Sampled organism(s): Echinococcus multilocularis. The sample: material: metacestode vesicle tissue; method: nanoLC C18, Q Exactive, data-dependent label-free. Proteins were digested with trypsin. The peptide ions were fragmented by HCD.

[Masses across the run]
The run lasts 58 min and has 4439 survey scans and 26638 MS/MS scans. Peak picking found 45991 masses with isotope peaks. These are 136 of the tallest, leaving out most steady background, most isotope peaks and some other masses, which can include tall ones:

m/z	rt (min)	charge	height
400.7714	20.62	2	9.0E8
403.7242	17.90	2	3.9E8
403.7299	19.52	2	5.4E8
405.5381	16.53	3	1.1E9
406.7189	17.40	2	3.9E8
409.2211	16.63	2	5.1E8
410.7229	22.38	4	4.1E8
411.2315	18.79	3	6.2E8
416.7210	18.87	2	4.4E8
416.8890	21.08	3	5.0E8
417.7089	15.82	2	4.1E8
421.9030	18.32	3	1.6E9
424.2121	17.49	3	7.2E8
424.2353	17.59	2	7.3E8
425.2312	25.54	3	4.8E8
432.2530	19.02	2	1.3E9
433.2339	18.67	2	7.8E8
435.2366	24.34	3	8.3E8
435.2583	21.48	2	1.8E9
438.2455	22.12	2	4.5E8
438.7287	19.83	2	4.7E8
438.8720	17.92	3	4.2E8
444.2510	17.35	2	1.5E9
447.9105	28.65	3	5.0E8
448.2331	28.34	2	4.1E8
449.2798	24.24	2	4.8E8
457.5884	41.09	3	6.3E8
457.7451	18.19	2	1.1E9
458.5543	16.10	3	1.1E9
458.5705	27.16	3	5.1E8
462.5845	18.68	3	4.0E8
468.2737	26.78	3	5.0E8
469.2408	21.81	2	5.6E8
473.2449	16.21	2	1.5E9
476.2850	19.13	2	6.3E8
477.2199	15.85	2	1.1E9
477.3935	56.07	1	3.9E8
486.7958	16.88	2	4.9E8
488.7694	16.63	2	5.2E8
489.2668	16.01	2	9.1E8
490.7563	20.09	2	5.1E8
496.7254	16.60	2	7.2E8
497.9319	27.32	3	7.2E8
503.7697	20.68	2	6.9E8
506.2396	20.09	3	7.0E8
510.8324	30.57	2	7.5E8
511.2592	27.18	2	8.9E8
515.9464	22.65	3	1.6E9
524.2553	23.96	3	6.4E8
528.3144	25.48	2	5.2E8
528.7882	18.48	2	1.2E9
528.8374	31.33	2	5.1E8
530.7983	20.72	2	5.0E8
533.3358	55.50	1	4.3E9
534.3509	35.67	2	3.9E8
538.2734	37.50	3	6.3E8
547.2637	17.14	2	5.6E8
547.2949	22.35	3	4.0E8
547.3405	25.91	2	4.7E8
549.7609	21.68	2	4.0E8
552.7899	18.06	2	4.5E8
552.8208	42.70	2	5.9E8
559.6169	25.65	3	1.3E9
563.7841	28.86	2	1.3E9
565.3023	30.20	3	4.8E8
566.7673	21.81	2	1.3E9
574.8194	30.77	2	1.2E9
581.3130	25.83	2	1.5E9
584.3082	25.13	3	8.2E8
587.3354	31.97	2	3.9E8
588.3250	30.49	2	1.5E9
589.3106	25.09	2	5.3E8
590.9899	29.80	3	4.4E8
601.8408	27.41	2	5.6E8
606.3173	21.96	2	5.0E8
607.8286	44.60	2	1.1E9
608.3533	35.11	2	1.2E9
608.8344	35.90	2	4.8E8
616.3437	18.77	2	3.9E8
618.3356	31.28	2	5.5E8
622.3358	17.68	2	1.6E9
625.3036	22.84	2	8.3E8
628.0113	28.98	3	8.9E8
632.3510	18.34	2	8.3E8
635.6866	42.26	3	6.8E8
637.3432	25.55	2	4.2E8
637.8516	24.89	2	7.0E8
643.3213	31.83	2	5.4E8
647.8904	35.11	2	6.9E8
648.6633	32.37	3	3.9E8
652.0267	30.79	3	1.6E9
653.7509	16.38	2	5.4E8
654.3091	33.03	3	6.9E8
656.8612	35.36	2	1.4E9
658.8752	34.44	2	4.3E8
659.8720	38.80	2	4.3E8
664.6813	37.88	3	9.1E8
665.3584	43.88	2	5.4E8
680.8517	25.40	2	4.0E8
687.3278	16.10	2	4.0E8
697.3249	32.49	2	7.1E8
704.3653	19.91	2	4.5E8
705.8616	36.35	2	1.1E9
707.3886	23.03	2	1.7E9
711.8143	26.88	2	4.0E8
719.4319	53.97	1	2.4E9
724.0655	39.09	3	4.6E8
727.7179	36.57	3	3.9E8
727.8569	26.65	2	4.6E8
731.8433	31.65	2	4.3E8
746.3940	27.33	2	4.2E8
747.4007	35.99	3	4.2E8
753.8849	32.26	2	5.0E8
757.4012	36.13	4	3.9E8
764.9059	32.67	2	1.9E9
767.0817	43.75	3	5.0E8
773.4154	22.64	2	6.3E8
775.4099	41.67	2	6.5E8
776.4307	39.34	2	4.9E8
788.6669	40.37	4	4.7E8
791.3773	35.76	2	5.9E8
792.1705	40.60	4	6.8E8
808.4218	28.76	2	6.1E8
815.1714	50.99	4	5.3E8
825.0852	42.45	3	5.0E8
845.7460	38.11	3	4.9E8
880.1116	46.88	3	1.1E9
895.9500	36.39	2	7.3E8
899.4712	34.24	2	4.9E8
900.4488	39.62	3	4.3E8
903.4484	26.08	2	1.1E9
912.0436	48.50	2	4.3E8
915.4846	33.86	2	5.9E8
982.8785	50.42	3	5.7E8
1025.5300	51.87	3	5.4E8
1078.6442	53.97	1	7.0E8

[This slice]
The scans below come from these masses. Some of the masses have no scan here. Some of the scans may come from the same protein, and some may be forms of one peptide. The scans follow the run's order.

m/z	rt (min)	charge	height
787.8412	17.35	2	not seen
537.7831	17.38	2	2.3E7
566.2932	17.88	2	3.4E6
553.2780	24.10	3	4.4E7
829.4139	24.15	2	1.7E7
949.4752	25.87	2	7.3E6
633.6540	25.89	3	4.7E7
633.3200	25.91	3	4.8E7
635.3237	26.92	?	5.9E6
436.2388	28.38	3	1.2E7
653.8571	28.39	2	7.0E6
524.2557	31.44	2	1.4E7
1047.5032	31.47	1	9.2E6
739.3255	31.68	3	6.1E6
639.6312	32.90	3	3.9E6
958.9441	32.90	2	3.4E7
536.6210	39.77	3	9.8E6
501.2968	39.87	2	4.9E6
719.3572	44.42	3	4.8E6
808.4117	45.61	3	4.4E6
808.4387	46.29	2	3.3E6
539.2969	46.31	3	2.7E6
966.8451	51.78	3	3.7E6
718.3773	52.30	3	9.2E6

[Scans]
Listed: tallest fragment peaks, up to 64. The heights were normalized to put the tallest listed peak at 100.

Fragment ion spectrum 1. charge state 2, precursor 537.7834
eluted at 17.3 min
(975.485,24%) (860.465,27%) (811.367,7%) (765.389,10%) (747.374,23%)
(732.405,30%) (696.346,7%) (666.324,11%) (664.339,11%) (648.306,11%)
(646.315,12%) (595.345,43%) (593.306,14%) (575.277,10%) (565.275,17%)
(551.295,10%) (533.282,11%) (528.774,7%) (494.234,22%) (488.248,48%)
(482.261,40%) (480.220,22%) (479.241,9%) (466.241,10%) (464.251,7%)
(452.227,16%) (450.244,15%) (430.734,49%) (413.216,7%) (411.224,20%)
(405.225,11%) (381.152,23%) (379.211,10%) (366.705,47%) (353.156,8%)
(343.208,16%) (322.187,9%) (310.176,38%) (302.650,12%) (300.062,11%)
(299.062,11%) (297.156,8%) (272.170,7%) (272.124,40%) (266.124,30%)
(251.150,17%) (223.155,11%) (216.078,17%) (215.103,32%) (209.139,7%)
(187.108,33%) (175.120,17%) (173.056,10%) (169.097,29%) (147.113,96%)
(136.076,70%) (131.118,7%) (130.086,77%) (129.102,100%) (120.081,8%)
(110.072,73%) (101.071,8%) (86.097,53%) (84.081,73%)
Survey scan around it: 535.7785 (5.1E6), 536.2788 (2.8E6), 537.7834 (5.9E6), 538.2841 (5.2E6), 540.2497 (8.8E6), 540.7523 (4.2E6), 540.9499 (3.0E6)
Peak labels: 147.113 is y1, 310.176 is y2, 411.224 is y3, 482.261 is y4, 595.345 is y5, 732.405 is y6, 366.705 is y6²⁺, 860.465 is y8, 430.734 is y8²⁺, 975.485 is y9, 488.248 is y9²⁺, 215.103 is b2, 272.124 is b3, 480.220 is b5, 593.306 is b6, 297.156 is b6²⁺, 664.339 is b7, 765.389 is b8, 129.102 is y1-H2O, 130.086 is y1-NH3, 464.251 is y4-H2O, 479.241 is y9-H2O²⁺, 747.374 is b8-H2O, 187.108 is a2, 452.227 is a5, 528.774 is p-H2O²⁺, 173.056 is int. DG, 223.155 is int. HL-CO, 251.150 is int. HL, 266.124 is int. GAH, 322.187 is int. AHL, 379.211 is int. GAHL, 381.152 is int. DGAH, 84.081 is K-NH3 immonium, 86.097 is L/I immonium, 110.072 is H immonium, 136.076 is Y immonium
Call: VDGAHLATYK, probability 99%
Source protein: Aminoacyl tRNA synthase complex interacting (EmuJ_001100200, A0A068YIZ3)

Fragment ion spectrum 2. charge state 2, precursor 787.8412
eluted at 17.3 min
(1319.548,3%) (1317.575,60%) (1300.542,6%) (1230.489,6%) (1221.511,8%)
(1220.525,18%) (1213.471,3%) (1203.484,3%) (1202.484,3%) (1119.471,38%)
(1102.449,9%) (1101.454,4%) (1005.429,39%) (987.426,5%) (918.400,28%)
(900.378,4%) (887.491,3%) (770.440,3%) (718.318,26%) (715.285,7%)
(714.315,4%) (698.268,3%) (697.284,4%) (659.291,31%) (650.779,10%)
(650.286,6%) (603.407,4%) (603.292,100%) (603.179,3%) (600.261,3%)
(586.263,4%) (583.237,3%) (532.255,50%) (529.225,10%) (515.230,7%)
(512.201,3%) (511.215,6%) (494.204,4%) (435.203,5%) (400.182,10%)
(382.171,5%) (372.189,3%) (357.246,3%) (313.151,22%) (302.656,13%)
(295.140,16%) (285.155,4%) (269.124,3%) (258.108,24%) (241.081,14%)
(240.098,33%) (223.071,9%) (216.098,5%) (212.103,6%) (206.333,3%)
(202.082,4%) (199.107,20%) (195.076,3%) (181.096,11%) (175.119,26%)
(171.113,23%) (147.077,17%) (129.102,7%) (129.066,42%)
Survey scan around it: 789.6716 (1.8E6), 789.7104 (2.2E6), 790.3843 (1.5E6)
Peak labels: 175.119 is y1, 435.203 is y3, 532.255 is y4, 603.292 is y5, 718.318 is y6, 918.400 is y8, 1005.429 is y9, 1119.471 is y10, 1220.525 is y11, 1317.575 is y12, 659.291 is y12²⁺, 258.108 is b2, 515.230 is y4-NH3, 586.263 is y5-NH3, 987.426 is y9-H2O, 1101.454 is y10-H2O, 1102.449 is y10-NH3, 1300.542 is y12-NH3, 650.286 is y12-H2O²⁺, 650.779 is y12-NH3²⁺, 714.315 is y13-H2O²⁺, 240.098 is b2-H2O, 241.081 is b2-NH3, 171.113 is int. PT-CO, 181.096 is int. PT-H2O, 199.107 is int. PT, 202.082 is int. NS, 216.098 is int. TN, 295.140 is int. PTN-H2O, 313.151 is int. PTN, 400.182 is int. PTNS, 529.225 is int. PTNSE, 600.261 is int. PTNSEA
Call: EQPTNSEADAPMER, probability 99%
Source protein: UbxPUB domain containing protein (EmuJ_000221200, A0A087W1E0)

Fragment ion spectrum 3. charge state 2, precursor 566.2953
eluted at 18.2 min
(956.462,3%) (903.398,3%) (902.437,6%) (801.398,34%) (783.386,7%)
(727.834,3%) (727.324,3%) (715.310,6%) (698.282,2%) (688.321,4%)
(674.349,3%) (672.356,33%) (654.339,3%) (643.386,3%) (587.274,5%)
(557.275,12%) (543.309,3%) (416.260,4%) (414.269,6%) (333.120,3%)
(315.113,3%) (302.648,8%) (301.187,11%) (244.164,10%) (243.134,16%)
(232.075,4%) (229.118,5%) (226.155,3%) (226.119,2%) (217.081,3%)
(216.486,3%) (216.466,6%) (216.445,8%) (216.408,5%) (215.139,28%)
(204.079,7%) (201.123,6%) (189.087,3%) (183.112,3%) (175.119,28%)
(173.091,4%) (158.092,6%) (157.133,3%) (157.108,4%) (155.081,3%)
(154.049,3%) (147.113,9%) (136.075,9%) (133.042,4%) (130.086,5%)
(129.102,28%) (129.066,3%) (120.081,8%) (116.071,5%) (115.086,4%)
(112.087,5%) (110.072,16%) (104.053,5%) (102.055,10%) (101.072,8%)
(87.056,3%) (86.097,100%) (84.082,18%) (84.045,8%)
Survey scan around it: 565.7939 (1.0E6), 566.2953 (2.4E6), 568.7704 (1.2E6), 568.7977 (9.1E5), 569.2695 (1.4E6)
Peak labels: none
Call: unidentified

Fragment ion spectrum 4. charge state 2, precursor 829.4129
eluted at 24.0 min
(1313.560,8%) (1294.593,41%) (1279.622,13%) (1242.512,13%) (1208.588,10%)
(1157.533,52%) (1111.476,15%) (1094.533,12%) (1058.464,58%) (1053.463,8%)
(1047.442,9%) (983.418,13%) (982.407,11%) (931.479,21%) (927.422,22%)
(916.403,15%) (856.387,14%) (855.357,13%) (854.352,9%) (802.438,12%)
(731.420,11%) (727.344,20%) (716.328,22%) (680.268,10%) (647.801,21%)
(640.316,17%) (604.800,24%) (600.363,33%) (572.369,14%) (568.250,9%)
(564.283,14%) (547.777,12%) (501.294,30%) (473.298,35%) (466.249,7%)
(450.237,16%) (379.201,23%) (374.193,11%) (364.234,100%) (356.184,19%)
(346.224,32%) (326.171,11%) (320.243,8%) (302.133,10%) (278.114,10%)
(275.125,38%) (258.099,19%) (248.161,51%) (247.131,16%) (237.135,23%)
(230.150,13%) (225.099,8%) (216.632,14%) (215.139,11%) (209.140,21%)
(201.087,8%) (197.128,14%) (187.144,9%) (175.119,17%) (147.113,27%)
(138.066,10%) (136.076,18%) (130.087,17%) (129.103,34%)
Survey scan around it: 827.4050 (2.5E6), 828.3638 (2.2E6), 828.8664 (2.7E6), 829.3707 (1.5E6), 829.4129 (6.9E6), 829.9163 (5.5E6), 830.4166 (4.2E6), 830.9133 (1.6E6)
Peak labels: 147.113 is y1, 248.161 is y2, 379.201 is y3, 450.237 is y4, 564.283 is y5, 727.344 is y6, 856.387 is y7, 927.422 is y8, 1058.464 is y9, 1157.533 is y10, 1294.593 is y11, 647.801 is y11²⁺, 716.328 is y12²⁺, 364.234 is b3, 501.294 is b4, 600.363 is b5, 802.438 is b7, 931.479 is b8, 466.249 is b8²⁺, 547.777 is b9²⁺, 1208.588 is b10, 604.800 is b10²⁺, 1279.622 is b11, 640.316 is b11²⁺, 129.103 is y1-H2O, 130.087 is y1-NH3, 230.150 is y2-H2O, 346.224 is b3-H2O, 473.298 is a4, 572.369 is a5, 201.087 is int. AE, 209.140 is int. HV-CO, 237.135 is int. HV, 247.131 is int. HH-CO, 275.125 is int. HH, 278.114 is int. YN, 374.193 is int. HHV, 136.076 is Y immonium
Call: LLHHVMAEYNAMTK, probability 99%
Source protein: Expressed conserved protein (EmuJ_000124000, A0A087VZ83)

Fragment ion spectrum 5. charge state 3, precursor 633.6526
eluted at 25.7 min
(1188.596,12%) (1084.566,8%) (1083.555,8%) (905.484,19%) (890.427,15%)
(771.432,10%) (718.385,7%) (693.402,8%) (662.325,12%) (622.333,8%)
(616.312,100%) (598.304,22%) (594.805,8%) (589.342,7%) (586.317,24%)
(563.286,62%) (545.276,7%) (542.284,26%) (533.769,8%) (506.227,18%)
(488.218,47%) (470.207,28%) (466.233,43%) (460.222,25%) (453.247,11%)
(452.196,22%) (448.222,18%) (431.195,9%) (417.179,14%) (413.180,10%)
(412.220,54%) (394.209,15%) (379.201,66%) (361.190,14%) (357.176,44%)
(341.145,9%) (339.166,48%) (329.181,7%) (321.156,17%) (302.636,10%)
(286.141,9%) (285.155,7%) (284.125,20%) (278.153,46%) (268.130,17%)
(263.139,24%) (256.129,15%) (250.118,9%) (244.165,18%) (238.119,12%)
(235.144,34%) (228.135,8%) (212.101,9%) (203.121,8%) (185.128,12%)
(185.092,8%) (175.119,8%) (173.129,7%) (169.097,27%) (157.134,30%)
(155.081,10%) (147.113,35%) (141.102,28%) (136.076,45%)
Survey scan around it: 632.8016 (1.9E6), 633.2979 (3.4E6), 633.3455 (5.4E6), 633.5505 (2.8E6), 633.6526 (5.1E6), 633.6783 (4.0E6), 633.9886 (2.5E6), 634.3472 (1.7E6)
Peak labels: 147.113 is y1, 244.165 is y2, 693.402 is y6, 905.484 is y8, 453.247 is y8²⁺, 1188.596 is y11, 594.805 is y11²⁺, 263.139 is b2, 235.144 is a2, 136.076 is Y immonium
Call: VYVQGYPGEPDAQLHPK as its M+1 isotope, probability 75%
Source protein: Aminoacyl tRNA synthase complex interacting (EmuJ_001100200, A0A068YIZ3), if the peptide is right

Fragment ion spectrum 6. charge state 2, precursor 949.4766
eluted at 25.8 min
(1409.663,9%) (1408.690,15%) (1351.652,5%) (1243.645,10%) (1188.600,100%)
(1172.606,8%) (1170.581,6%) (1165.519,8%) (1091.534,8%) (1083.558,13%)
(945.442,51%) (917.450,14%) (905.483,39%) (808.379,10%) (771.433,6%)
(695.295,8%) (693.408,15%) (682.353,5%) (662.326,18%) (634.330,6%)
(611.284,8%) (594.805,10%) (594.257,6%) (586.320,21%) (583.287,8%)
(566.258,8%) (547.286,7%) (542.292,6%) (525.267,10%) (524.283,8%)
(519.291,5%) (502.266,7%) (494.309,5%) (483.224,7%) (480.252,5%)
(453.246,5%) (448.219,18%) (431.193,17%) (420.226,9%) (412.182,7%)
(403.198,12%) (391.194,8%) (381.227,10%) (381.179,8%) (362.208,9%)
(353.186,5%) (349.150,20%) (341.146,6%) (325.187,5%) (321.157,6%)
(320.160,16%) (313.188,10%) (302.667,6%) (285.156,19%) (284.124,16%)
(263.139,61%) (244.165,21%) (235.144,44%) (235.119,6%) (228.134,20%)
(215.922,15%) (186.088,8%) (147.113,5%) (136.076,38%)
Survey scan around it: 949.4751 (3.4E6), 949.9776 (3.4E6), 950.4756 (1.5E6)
Peak labels: 147.113 is y1, 244.165 is y2, 381.227 is y3, 494.309 is y4, 693.408 is y6, 905.483 is y8, 453.246 is y8²⁺, 1188.600 is y11, 594.805 is y11²⁺, 1351.652 is y12, 1408.690 is y13, 263.139 is b2, 362.208 is b3, 547.286 is b5, 1170.581 is y11-H2O, 235.144 is a2, 519.291 is a5, 186.088 is int. QG, 228.134 is int. VQ, 235.119 is int. HP, 284.124 is int. PGE, 285.156 is int. VQG, 313.188 is int. AQL, 349.150 is int. QGY, 381.179 is int. PGEP, 412.182 is int. PDAQ, 448.219 is int. YVQG, 525.267 is int. PDAQL, 662.326 is int. PDAQLH, 136.076 is Y immonium
Call: VYVQGYPGEPDAQLHPK, probability 99%
Source protein: Aminoacyl tRNA synthase complex interacting (EmuJ_001100200, A0A068YIZ3)

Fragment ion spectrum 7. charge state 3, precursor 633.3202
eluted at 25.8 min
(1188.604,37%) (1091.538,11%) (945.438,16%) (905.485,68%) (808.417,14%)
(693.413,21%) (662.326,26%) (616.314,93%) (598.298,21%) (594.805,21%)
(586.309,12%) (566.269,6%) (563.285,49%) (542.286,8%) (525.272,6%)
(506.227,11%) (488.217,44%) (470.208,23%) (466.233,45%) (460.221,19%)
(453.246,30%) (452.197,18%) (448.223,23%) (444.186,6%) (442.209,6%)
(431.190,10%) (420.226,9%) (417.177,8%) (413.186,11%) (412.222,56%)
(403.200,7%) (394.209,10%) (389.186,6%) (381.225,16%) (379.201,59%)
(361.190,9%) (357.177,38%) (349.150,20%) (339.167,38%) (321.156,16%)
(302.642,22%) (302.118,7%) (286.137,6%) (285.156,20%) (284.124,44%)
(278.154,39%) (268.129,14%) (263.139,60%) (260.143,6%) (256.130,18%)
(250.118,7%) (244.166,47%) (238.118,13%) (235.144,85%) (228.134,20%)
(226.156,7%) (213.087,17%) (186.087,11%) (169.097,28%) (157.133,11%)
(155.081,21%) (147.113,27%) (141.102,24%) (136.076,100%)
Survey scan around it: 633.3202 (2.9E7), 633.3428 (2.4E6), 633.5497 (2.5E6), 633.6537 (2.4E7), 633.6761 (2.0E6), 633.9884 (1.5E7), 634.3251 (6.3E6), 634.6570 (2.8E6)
Same neutral mass as scan 6, at another charge and at about the same time. Shared peaks include that scan's b2, y1, y2, y3, y8, y8²⁺, y11 and y11²⁺.
Peak labels: 147.113 is y1, 244.166 is y2, 381.225 is y3, 905.485 is y8, 453.246 is y8²⁺, 1188.604 is y11, 594.805 is y11²⁺, 263.139 is b2, 226.156 is y2-H2O, 235.144 is a2, 284.124 is int. PGE, 285.156 is int. VQG, 349.150 is int. QGY, 448.223 is int. YVQG, 662.326 is int. PDAQLH, 136.076 is Y immonium
Call: VYVQGYPGEPDAQLHPK, probability 99%
Source protein: Aminoacyl tRNA synthase complex interacting (EmuJ_001100200, A0A068YIZ3)

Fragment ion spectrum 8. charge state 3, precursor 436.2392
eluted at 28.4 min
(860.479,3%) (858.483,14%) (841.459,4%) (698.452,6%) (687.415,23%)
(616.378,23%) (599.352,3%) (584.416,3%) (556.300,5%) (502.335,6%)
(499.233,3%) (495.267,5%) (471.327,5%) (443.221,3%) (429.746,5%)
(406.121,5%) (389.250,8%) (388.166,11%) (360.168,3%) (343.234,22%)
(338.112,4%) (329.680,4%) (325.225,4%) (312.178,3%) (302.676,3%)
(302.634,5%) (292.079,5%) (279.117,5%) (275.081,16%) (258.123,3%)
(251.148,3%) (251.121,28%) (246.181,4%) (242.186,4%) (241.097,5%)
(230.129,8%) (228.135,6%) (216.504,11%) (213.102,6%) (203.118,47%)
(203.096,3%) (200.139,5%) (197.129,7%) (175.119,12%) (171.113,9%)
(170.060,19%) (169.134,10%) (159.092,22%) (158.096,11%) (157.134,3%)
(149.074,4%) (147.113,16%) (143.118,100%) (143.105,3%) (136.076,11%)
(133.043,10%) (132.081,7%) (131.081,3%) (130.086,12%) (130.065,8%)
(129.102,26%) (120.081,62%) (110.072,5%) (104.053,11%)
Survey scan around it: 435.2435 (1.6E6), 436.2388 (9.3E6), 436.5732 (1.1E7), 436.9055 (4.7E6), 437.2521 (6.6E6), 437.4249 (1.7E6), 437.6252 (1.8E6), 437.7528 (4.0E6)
Peak labels: 147.113 is y1, 246.181 is y2, 343.234 is y3, 471.327 is y4, 584.416 is y5, 698.452 is y6, 858.483 is y7, 429.746 is y7²⁺, 495.267 is y8²⁺, 171.113 is b2, 129.102 is y1-H2O, 130.086 is y1-NH3, 325.225 is y3-H2O, 841.459 is y7-NH3, 143.118 is a2, 388.166 is int. C[Carbamidomethyl]NL, 406.121 is int. MC[Carbamidomethyl]N, 104.053 is M immonium, 120.081 is F immonium, 133.043 is C(cam) immonium
Call: GIFMC[Carbamidomethyl]NLKPVK, probability 99%
Source protein: Aminoacyl tRNA synthase complex interacting (EmuJ_001100200, A0A068YIZ3)

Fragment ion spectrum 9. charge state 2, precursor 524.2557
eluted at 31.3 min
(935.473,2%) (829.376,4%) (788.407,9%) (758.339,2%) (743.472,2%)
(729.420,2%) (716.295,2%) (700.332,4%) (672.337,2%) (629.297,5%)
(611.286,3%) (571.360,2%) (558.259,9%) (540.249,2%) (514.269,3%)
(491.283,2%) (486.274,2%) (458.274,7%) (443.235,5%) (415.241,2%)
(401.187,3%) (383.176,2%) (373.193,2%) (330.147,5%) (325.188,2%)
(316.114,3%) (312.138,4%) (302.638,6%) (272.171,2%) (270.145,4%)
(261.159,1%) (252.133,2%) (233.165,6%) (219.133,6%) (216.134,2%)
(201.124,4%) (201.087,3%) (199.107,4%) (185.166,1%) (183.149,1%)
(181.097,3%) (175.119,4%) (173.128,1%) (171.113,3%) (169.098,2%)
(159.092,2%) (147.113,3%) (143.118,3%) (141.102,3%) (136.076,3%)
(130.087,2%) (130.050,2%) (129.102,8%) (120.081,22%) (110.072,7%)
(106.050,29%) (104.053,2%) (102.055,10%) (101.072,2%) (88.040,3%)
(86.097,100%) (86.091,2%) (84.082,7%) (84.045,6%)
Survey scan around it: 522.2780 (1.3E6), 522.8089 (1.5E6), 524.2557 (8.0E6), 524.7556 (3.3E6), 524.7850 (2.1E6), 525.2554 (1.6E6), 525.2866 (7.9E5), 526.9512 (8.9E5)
Peak labels: 106.050 is y1, 219.133 is y2, 169.098 is b2, 270.145 is b3, 401.187 is b4, 514.269 is b5, 629.297 is b6, 700.332 is b7, 829.376 is b8, 88.040 is y1-H2O, 201.124 is y2-H2O, 252.133 is b3-H2O, 383.176 is b4-H2O, 611.286 is b6-H2O, 141.102 is a2, 373.193 is a4, 486.274 is a5, 672.337 is a7, 171.113 is int. PT-CO, 181.097 is int. PT-H2O, 199.107 is int. PT, 201.087 is int. AE, 312.138 is int. PTM-H2O, 316.114 is int. DAE, 330.147 is int. PTM, 443.235 is int. PTML, 558.259 is int. PTMLD, 84.045 is E-H2O immonium, 86.097 is L/I immonium, 102.055 is E immonium, 104.053 is M immonium
Call: APTMLDAEIS, probability 99%
Source protein: Aminoacyl tRNA synthase complex interacting (EmuJ_001100200, A0A068YIZ3)
Looks chimeric with: LFGC[Carbamidomethyl]IPSVR (2+, m/z 524.78): 175.119 is y1, 261.159 is b2, 458.274 is y4, 571.360 is y5, 788.407 is y7, 935.473 is y8

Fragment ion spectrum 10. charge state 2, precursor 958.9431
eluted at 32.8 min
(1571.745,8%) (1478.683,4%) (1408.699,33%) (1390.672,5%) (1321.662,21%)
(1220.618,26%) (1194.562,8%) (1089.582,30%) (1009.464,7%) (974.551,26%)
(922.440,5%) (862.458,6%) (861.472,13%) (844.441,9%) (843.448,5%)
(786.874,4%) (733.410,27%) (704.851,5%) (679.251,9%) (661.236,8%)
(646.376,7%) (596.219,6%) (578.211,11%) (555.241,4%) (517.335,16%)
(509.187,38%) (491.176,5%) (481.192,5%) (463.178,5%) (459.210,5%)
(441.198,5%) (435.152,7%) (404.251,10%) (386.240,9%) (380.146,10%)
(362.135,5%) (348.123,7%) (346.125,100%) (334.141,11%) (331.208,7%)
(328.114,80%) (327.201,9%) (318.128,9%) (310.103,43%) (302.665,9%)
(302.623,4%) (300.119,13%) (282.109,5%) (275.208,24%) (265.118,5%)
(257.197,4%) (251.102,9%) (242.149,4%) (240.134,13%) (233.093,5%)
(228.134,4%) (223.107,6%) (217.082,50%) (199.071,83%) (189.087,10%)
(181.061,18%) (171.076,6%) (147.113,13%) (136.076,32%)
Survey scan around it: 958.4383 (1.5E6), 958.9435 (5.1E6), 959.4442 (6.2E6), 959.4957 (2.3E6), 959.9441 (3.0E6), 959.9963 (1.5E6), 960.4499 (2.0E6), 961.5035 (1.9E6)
Peak labels: 147.113 is y1, 275.208 is y2, 404.251 is y3, 517.335 is y4, 646.376 is y5, 733.410 is y6, 861.472 is y7, 974.551 is y8, 1089.582 is y9, 1220.618 is y10, 1321.662 is y11, 1408.699 is y12, 704.851 is y12²⁺, 217.082 is b2, 346.125 is b3, 509.187 is b4, 596.219 is b5, 257.197 is y2-H2O, 386.240 is y3-H2O, 844.441 is y7-NH3, 199.071 is b2-H2O, 328.114 is b3-H2O, 491.176 is b4-H2O, 578.211 is b5-H2O, 679.251 is b6-H2O, 189.087 is a2, 318.128 is a3, 481.192 is a4, 223.107 is int. YS-CO, 233.093 is int. YS-H2O, 242.149 is int. LQ, 251.102 is int. YS, 348.123 is int. TMD, 362.135 is int. SEY-H2O, 380.146 is int. SEY, 435.152 is int. STMD, 459.210 is int. SELE, 136.076 is Y immonium
Call: [Acetyl]-SSEYSTMDLQSELEKK, probability 99%
Source protein: Expressed conserved protein (EmuJ_000124000, A0A087VZ83)

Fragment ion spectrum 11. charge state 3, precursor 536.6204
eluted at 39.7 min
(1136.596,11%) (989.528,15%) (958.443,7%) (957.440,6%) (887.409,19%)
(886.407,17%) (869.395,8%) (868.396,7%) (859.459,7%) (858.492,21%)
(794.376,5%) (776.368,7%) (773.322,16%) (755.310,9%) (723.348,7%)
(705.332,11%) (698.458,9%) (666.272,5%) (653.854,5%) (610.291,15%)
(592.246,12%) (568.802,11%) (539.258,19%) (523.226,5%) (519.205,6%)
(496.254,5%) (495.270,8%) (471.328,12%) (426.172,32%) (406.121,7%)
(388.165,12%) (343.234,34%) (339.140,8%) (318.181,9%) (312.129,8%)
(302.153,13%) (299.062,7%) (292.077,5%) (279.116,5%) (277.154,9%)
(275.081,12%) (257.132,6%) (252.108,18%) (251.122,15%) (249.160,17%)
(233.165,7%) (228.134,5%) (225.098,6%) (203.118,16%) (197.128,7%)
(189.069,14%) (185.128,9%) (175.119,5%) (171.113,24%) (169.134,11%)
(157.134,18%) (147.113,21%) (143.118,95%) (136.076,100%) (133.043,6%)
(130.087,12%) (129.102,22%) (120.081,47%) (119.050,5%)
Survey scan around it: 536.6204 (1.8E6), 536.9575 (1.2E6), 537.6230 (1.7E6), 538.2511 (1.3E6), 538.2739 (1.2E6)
Against scan 8, this peptide measures about 301.14 Da heavier. The peaks in common include that scan's b2, y1, y3, y4, y6, y7 and y8²⁺.
Peak labels: 147.113 is y1, 343.234 is y3, 471.328 is y4, 698.458 is y6, 858.492 is y7, 989.528 is y8, 495.270 is y8²⁺, 1136.596 is y9, 568.802 is y9²⁺, 653.854 is y11²⁺, 171.113 is b2, 302.153 is b3, 129.102 is y1-H2O, 130.087 is y1-NH3, 143.118 is a2, 318.181 is int. GIF, 388.165 is int. C[Carbamidomethyl]NL, 406.121 is int. MC[Carbamidomethyl]N, 519.205 is int. MC[Carbamidomethyl]NL, 120.081 is F immonium, 133.043 is C(cam) immonium
Call: GLMGIFMC[Carbamidomethyl]NLKPVK, probability 99%
Source protein: Aminoacyl tRNA synthase complex interacting (EmuJ_001100200, A0A068YIZ3)

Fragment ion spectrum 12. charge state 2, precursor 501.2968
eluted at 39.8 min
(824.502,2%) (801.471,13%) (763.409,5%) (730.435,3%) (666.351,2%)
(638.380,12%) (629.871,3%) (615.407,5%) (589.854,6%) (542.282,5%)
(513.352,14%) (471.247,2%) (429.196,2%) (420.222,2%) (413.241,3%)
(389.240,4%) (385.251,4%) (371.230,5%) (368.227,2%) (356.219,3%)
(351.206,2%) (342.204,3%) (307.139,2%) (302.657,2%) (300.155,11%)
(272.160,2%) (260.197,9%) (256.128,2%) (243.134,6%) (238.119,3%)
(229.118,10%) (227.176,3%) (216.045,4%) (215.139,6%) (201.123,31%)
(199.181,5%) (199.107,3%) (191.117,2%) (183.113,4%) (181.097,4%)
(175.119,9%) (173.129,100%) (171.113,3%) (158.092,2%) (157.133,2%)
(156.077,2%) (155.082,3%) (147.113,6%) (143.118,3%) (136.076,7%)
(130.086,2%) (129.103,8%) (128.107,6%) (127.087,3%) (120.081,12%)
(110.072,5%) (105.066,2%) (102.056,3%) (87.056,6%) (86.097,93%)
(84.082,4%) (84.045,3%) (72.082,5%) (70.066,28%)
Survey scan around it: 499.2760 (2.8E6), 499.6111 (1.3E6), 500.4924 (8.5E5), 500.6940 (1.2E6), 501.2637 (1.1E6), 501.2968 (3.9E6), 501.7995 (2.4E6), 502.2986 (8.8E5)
Peak labels: 147.113 is y1, 260.197 is y2, 389.240 is y3, 615.407 is y5, 730.435 is y6, 801.471 is y7, 201.123 is b2, 272.160 is b3, 129.103 is y1-H2O, 130.086 is y1-NH3, 371.230 is y3-H2O, 183.113 is b2-H2O, 173.129 is a2, 199.181 is int. LL-CO, 215.139 is int. LE-CO, 227.176 is int. LL, 229.118 is int. DL, 243.134 is int. LE, 300.155 is int. IAD, 342.204 is int. DLL, 356.219 is int. LLE, 413.241 is int. IADL, 471.247 is int. DLLE, 84.045 is E-H2O immonium, 84.082 is K-NH3 immonium, 86.097 is L/I immonium, 102.056 is E immonium
Call: SIADLLELK, probability 99%
Source protein: UbxPUB domain containing protein (EmuJ_000221200, A0A087W1E0)

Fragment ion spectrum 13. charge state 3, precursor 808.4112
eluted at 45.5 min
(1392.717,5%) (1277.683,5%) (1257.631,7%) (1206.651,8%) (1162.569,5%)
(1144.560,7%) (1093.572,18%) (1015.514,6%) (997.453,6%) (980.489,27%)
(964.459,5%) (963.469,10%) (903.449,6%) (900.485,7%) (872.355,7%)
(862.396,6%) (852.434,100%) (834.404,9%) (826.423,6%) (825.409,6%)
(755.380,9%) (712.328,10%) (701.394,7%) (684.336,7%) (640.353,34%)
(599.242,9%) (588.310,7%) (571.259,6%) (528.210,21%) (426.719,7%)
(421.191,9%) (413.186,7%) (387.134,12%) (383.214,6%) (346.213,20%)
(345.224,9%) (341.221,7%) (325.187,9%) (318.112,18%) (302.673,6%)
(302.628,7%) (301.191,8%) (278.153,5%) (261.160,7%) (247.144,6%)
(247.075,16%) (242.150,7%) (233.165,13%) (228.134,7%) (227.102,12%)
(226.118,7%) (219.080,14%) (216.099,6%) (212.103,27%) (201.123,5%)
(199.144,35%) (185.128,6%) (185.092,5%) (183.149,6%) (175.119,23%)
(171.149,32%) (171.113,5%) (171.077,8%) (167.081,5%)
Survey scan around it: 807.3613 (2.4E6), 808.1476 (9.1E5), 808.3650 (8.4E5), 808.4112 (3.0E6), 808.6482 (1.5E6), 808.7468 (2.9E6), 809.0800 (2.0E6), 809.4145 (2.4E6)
Peak labels: 175.119 is y1, 383.214 is y3, 640.353 is y6, 755.380 is y7, 852.434 is y8, 426.719 is y8²⁺, 980.489 is y9, 1093.572 is y10, 1206.651 is y11, 1277.683 is y12, 1392.717 is y13, 1162.569 is y20²⁺, 199.144 is b2, 346.213 is b3, 963.469 is y9-NH3, 171.149 is a2, 185.128 is int. AL, 201.123 is int. SI, 226.118 is int. QP, 227.102 is int. PE, 233.165 is int. FL-CO, 242.150 is int. LQ, 247.144 is int. VF, 261.160 is int. FL, 387.134 is int. C[Carbamidomethyl]PE, 421.191 is int. FLC[Carbamidomethyl], 528.210 is int. PEWD, 599.242 is int. PEWDA, 712.328 is int. PEWDAL
Call: VVFLC[Carbamidomethyl]PEWDALLQPDGSIAHR, probability 99%
Source protein: Platelet activating factor acetylhydrolase IB (EmuJ_000121000, A0A087VYY6)

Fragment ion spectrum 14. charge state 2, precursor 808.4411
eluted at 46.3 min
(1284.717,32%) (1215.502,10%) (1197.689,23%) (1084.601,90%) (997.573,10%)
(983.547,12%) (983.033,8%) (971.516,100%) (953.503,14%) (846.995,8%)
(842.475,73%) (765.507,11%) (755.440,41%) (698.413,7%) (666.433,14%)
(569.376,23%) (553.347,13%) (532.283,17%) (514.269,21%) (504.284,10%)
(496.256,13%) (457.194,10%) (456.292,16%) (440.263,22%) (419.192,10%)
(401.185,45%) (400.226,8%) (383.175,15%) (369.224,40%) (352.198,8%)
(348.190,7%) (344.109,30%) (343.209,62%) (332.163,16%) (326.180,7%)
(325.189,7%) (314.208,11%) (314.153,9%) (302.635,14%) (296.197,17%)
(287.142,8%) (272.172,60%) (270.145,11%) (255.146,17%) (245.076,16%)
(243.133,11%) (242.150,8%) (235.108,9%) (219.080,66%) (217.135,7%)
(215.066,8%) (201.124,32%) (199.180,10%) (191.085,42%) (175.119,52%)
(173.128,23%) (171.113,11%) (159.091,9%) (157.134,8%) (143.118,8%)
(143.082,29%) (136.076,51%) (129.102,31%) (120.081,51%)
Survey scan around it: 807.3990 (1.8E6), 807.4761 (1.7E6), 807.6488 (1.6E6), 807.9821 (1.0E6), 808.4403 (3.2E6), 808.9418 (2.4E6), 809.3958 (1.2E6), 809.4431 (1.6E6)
Peak labels: 175.119 is y1, 272.172 is y2, 343.209 is y3, 456.292 is y4, 569.376 is y5, 698.413 is y6, 755.440 is y7, 842.475 is y8, 971.516 is y9, 1084.601 is y10, 1197.689 is y11, 1284.717 is y12, 219.080 is b2, 332.163 is b3, 419.192 is b4, 532.283 is b5, 255.146 is y2-NH3, 326.180 is y3-NH3, 953.503 is y9-H2O, 314.153 is b3-H2O, 401.185 is b4-H2O, 514.269 is b5-H2O, 191.085 is a2, 504.284 is a5, 173.128 is int. LS-CO, 201.124 is int. LS, 243.133 is int. LE, 296.197 is int. LSL-H2O, 314.208 is int. LSL
Call: SMLSLLESGELIAPR, probability 99%
Source protein: UbxPUB domain containing protein (EmuJ_000221200, A0A087W1E0)

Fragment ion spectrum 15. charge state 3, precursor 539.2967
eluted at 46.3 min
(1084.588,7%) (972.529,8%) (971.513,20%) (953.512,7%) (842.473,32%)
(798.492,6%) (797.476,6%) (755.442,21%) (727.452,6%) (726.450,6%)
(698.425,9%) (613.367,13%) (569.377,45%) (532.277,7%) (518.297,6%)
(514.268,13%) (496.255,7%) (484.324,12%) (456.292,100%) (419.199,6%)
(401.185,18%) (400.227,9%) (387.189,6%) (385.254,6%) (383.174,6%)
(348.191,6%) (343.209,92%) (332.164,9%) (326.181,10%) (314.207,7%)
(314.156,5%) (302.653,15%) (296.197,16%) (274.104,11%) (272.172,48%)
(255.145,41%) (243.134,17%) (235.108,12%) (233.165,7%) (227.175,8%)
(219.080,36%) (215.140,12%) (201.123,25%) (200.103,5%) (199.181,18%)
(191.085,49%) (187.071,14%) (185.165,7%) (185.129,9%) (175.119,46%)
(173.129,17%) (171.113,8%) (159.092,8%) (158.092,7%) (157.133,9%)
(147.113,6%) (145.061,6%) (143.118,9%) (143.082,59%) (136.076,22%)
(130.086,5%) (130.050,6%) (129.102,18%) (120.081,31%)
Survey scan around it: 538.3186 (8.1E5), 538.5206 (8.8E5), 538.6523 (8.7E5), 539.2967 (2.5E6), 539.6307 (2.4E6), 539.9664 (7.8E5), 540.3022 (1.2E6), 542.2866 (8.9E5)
Same neutral mass as scan 14, at another charge and at about the same time. Shared peaks include scan 14's y2, y3, y4, y5, y6, y7, y8 and y9.
Peak labels: 175.119 is y1, 272.172 is y2, 343.209 is y3, 456.292 is y4, 569.377 is y5, 698.425 is y6, 755.442 is y7, 842.473 is y8, 971.513 is y9, 219.080 is b2, 332.164 is b3, 419.199 is b4, 532.277 is b5, 158.092 is y1-NH3, 255.145 is y2-NH3, 326.181 is y3-NH3, 953.512 is y9-H2O, 314.156 is b3-H2O, 401.185 is b4-H2O, 514.268 is b5-H2O, 191.085 is a2, 145.061 is int. SG, 157.133 is int. IA-CO, 173.129 is int. LS-CO, 185.129 is int. IA, 187.071 is int. GE, 199.181 is int. LL-CO, 201.123 is int. LS, 215.140 is int. LE-CO, 227.175 is int. LL, 243.134 is int. LE, 274.104 is int. ESG, 296.197 is int. LSL-H2O, 314.207 is int. LSL, 387.189 is int. LESG
Call: SMLSLLESGELIAPR, probability 99%
Source protein: UbxPUB domain containing protein (EmuJ_000221200, A0A087W1E0)

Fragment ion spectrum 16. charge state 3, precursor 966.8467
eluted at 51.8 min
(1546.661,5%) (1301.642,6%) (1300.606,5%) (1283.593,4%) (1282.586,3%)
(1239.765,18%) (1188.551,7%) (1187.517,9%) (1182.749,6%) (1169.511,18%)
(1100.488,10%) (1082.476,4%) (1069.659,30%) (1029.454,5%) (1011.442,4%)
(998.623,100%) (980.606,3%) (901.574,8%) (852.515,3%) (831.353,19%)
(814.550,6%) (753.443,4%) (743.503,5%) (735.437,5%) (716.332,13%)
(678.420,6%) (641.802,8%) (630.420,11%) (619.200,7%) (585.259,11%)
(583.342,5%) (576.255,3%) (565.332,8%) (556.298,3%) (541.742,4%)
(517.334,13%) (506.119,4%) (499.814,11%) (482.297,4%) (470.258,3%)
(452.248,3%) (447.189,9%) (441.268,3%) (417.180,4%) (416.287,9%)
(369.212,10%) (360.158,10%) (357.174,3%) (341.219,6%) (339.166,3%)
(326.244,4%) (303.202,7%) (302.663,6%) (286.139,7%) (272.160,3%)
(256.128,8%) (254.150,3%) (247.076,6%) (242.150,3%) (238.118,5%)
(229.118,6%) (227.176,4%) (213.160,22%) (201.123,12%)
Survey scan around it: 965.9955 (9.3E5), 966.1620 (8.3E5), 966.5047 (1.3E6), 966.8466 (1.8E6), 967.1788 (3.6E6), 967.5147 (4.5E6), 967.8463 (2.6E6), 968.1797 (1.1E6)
Peak labels: 303.202 is y3, 416.287 is y4, 517.334 is y5, 630.420 is y6, 743.503 is y7, 901.574 is y9, 998.623 is y10, 499.814 is y10²⁺, 1069.659 is y11, 1182.749 is y12, 1239.765 is y13, 213.160 is b2, 326.244 is b3, 441.268 is b4, 556.298 is b5, 716.332 is b6, 831.353 is b7, 1029.454 is b9, 1100.488 is b10, 1187.517 is b11, 1300.606 is b12, 1546.661 is b14, 980.606 is y10-H2O, 1011.442 is b9-H2O, 1082.476 is b10-H2O, 1169.511 is b11-H2O, 1282.586 is b12-H2O, 201.123 is int. SL, 227.176 is int. LL, 229.118 is int. LD, 238.118 is int. APS-H2O, 242.150 is int. GLA, 247.076 is int. MD, 254.150 is int. ASL-H2O, 256.128 is int. APS, 272.160 is int. ASL, 286.139 is int. DLG, 357.174 is int. PTAS, 360.158 is int. LMD, 369.212 is int. LAPS, 417.180 is int. MDLG, 447.189 is int. SLMD, 470.258 is int. PTASL, 482.297 is int. PSAIL, 506.119 is int. DDC[Carbamidomethyl]D, 583.342 is int. PSAILT, 1283.593 is b12-H2O 13C
Call: VLLDDC[Carbamidomethyl]DPTASLMDLGLAPSAILTLGVK, probability 99%
Source protein: UbxPUB domain containing protein (EmuJ_000221200, A0A087W1E0)

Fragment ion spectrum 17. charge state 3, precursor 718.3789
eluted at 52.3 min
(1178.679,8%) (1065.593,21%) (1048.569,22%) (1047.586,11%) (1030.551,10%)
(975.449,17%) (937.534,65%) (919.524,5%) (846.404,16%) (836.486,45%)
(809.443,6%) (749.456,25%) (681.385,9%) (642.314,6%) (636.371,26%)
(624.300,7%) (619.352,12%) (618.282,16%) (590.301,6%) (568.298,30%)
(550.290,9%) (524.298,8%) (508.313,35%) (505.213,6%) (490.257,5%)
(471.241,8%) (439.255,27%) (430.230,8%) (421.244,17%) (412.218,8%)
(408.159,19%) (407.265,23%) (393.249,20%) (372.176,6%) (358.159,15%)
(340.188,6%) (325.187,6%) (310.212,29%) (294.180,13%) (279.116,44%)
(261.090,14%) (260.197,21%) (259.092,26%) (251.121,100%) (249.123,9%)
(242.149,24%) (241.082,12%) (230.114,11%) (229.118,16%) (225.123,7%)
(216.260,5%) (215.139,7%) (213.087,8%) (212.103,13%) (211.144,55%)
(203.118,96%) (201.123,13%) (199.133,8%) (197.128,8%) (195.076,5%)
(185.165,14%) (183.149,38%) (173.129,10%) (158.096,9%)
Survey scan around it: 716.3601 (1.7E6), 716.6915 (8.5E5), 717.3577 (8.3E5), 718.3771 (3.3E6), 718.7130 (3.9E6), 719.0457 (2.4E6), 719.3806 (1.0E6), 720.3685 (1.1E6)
Peak labels: 260.197 is y2, 407.265 is y3, 508.313 is y4, 636.371 is y5, 749.456 is y6, 836.486 is y7, 937.534 is y8, 1065.593 is y9, 1178.679 is y10, 279.116 is b2, 408.159 is b3, 505.213 is b4, 846.404 is b7, 975.449 is b8, 919.524 is y8-H2O, 1047.586 is y9-H2O, 1048.569 is y9-NH3, 524.298 is y9-H2O²⁺, 251.121 is a2, 173.129 is int. SL-CO, 183.149 is int. PL-CO, 201.123 is int. SL, 211.144 is int. PL, 212.103 is int. QT-H2O, 229.118 is int. VE, 230.114 is int. QT, 241.082 is int. EE-H2O, 242.149 is int. LQ, 249.123 is int. TF, 259.092 is int. EE, 261.090 is int. ME, 310.212 is int. PLV, 340.188 is int. EPL, 358.159 is int. VEE, 372.176 is int. EEL, 430.230 is int. LQTS, 439.255 is int. EPLV, 471.241 is int. LVEE, 568.298 is int. PLVEE, 681.385 is int. PLVEEL
Call: FMEPLVEELQTSLQTFLK, probability 99%
Source protein: Platelet activating factor acetylhydrolase IB (EmuJ_000121000, A0A087VYY6)

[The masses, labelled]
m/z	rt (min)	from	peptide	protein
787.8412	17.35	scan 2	EQPTNSEADAPMER	UbxPUB domain containing protein (A0A087W1E0)
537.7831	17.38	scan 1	VDGAHLATYK	Aminoacyl tRNA synthase complex interacting (A0A068YIZ3)
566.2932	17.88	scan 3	not assigned	-
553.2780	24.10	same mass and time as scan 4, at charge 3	LLHHVMAEYNAMTK	Expressed conserved protein (A0A087VZ83)
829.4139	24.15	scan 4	LLHHVMAEYNAMTK	Expressed conserved protein (A0A087VZ83)
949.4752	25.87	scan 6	VYVQGYPGEPDAQLHPK	Aminoacyl tRNA synthase complex interacting (A0A068YIZ3)
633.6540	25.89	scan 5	VYVQGYPGEPDAQLHPK as its M+1 isotope (uncertain)	Aminoacyl tRNA synthase complex interacting (A0A068YIZ3), if the peptide is right
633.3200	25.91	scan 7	VYVQGYPGEPDAQLHPK	Aminoacyl tRNA synthase complex interacting (A0A068YIZ3)
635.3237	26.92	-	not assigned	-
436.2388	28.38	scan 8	GIFMC[Carbamidomethyl]NLKPVK	Aminoacyl tRNA synthase complex interacting (A0A068YIZ3)
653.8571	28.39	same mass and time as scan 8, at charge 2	GIFMC[Carbamidomethyl]NLKPVK	Aminoacyl tRNA synthase complex interacting (A0A068YIZ3)
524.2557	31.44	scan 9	APTMLDAEIS	Aminoacyl tRNA synthase complex interacting (A0A068YIZ3)
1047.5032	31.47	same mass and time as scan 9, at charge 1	APTMLDAEIS	Aminoacyl tRNA synthase complex interacting (A0A068YIZ3)
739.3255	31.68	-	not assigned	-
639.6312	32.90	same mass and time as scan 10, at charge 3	[Acetyl]-SSEYSTMDLQSELEKK	Expressed conserved protein (A0A087VZ83)
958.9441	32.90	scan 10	[Acetyl]-SSEYSTMDLQSELEKK	Expressed conserved protein (A0A087VZ83)
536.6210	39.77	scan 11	GLMGIFMC[Carbamidomethyl]NLKPVK	Aminoacyl tRNA synthase complex interacting (A0A068YIZ3)
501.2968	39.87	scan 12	SIADLLELK	UbxPUB domain containing protein (A0A087W1E0)
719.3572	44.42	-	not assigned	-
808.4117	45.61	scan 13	VVFLC[Carbamidomethyl]PEWDALLQPDGSIAHR	Platelet activating factor acetylhydrolase IB (A0A087VYY6)
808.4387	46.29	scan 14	SMLSLLESGELIAPR	UbxPUB domain containing protein (A0A087W1E0)
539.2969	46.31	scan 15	SMLSLLESGELIAPR	UbxPUB domain containing protein (A0A087W1E0)
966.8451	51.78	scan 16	VLLDDC[Carbamidomethyl]DPTASLMDLGLAPSAILTLGVK	UbxPUB domain containing protein (A0A087W1E0)
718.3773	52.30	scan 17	FMEPLVEELQTSLQTFLK	Platelet activating factor acetylhydrolase IB (A0A087VYY6)

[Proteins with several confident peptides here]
- Scans 1, 6, 7, 8, 9 and 11: 5 peptides of Aminoacyl tRNA synthase complex interacting (EmuJ_001100200, A0A068YIZ3). These scans cover residues 186-199, 236-252, 265-274 and 290-299 of its 299 residues. Scan 5 may belong here too.
- Scans 2, 12, 14, 15 and 16: 4 peptides of UbxPUB domain containing protein (EmuJ_000221200, A0A087W1E0). These scans cover residues 219-227, 242-255, 273-287 and 424-451 of its 474 residues.
- Scans 4 and 10: 2 peptides of Expressed conserved protein (EmuJ_000124000, A0A087VZ83). These scans cover residues 2-17 and 48-61 of its 229 residues.
- Scans 13 and 17: 2 peptides of Platelet activating factor acetylhydrolase IB (EmuJ_000121000, A0A087VYY6). These scans cover residues 164-184 and 200-217 of its 226 residues.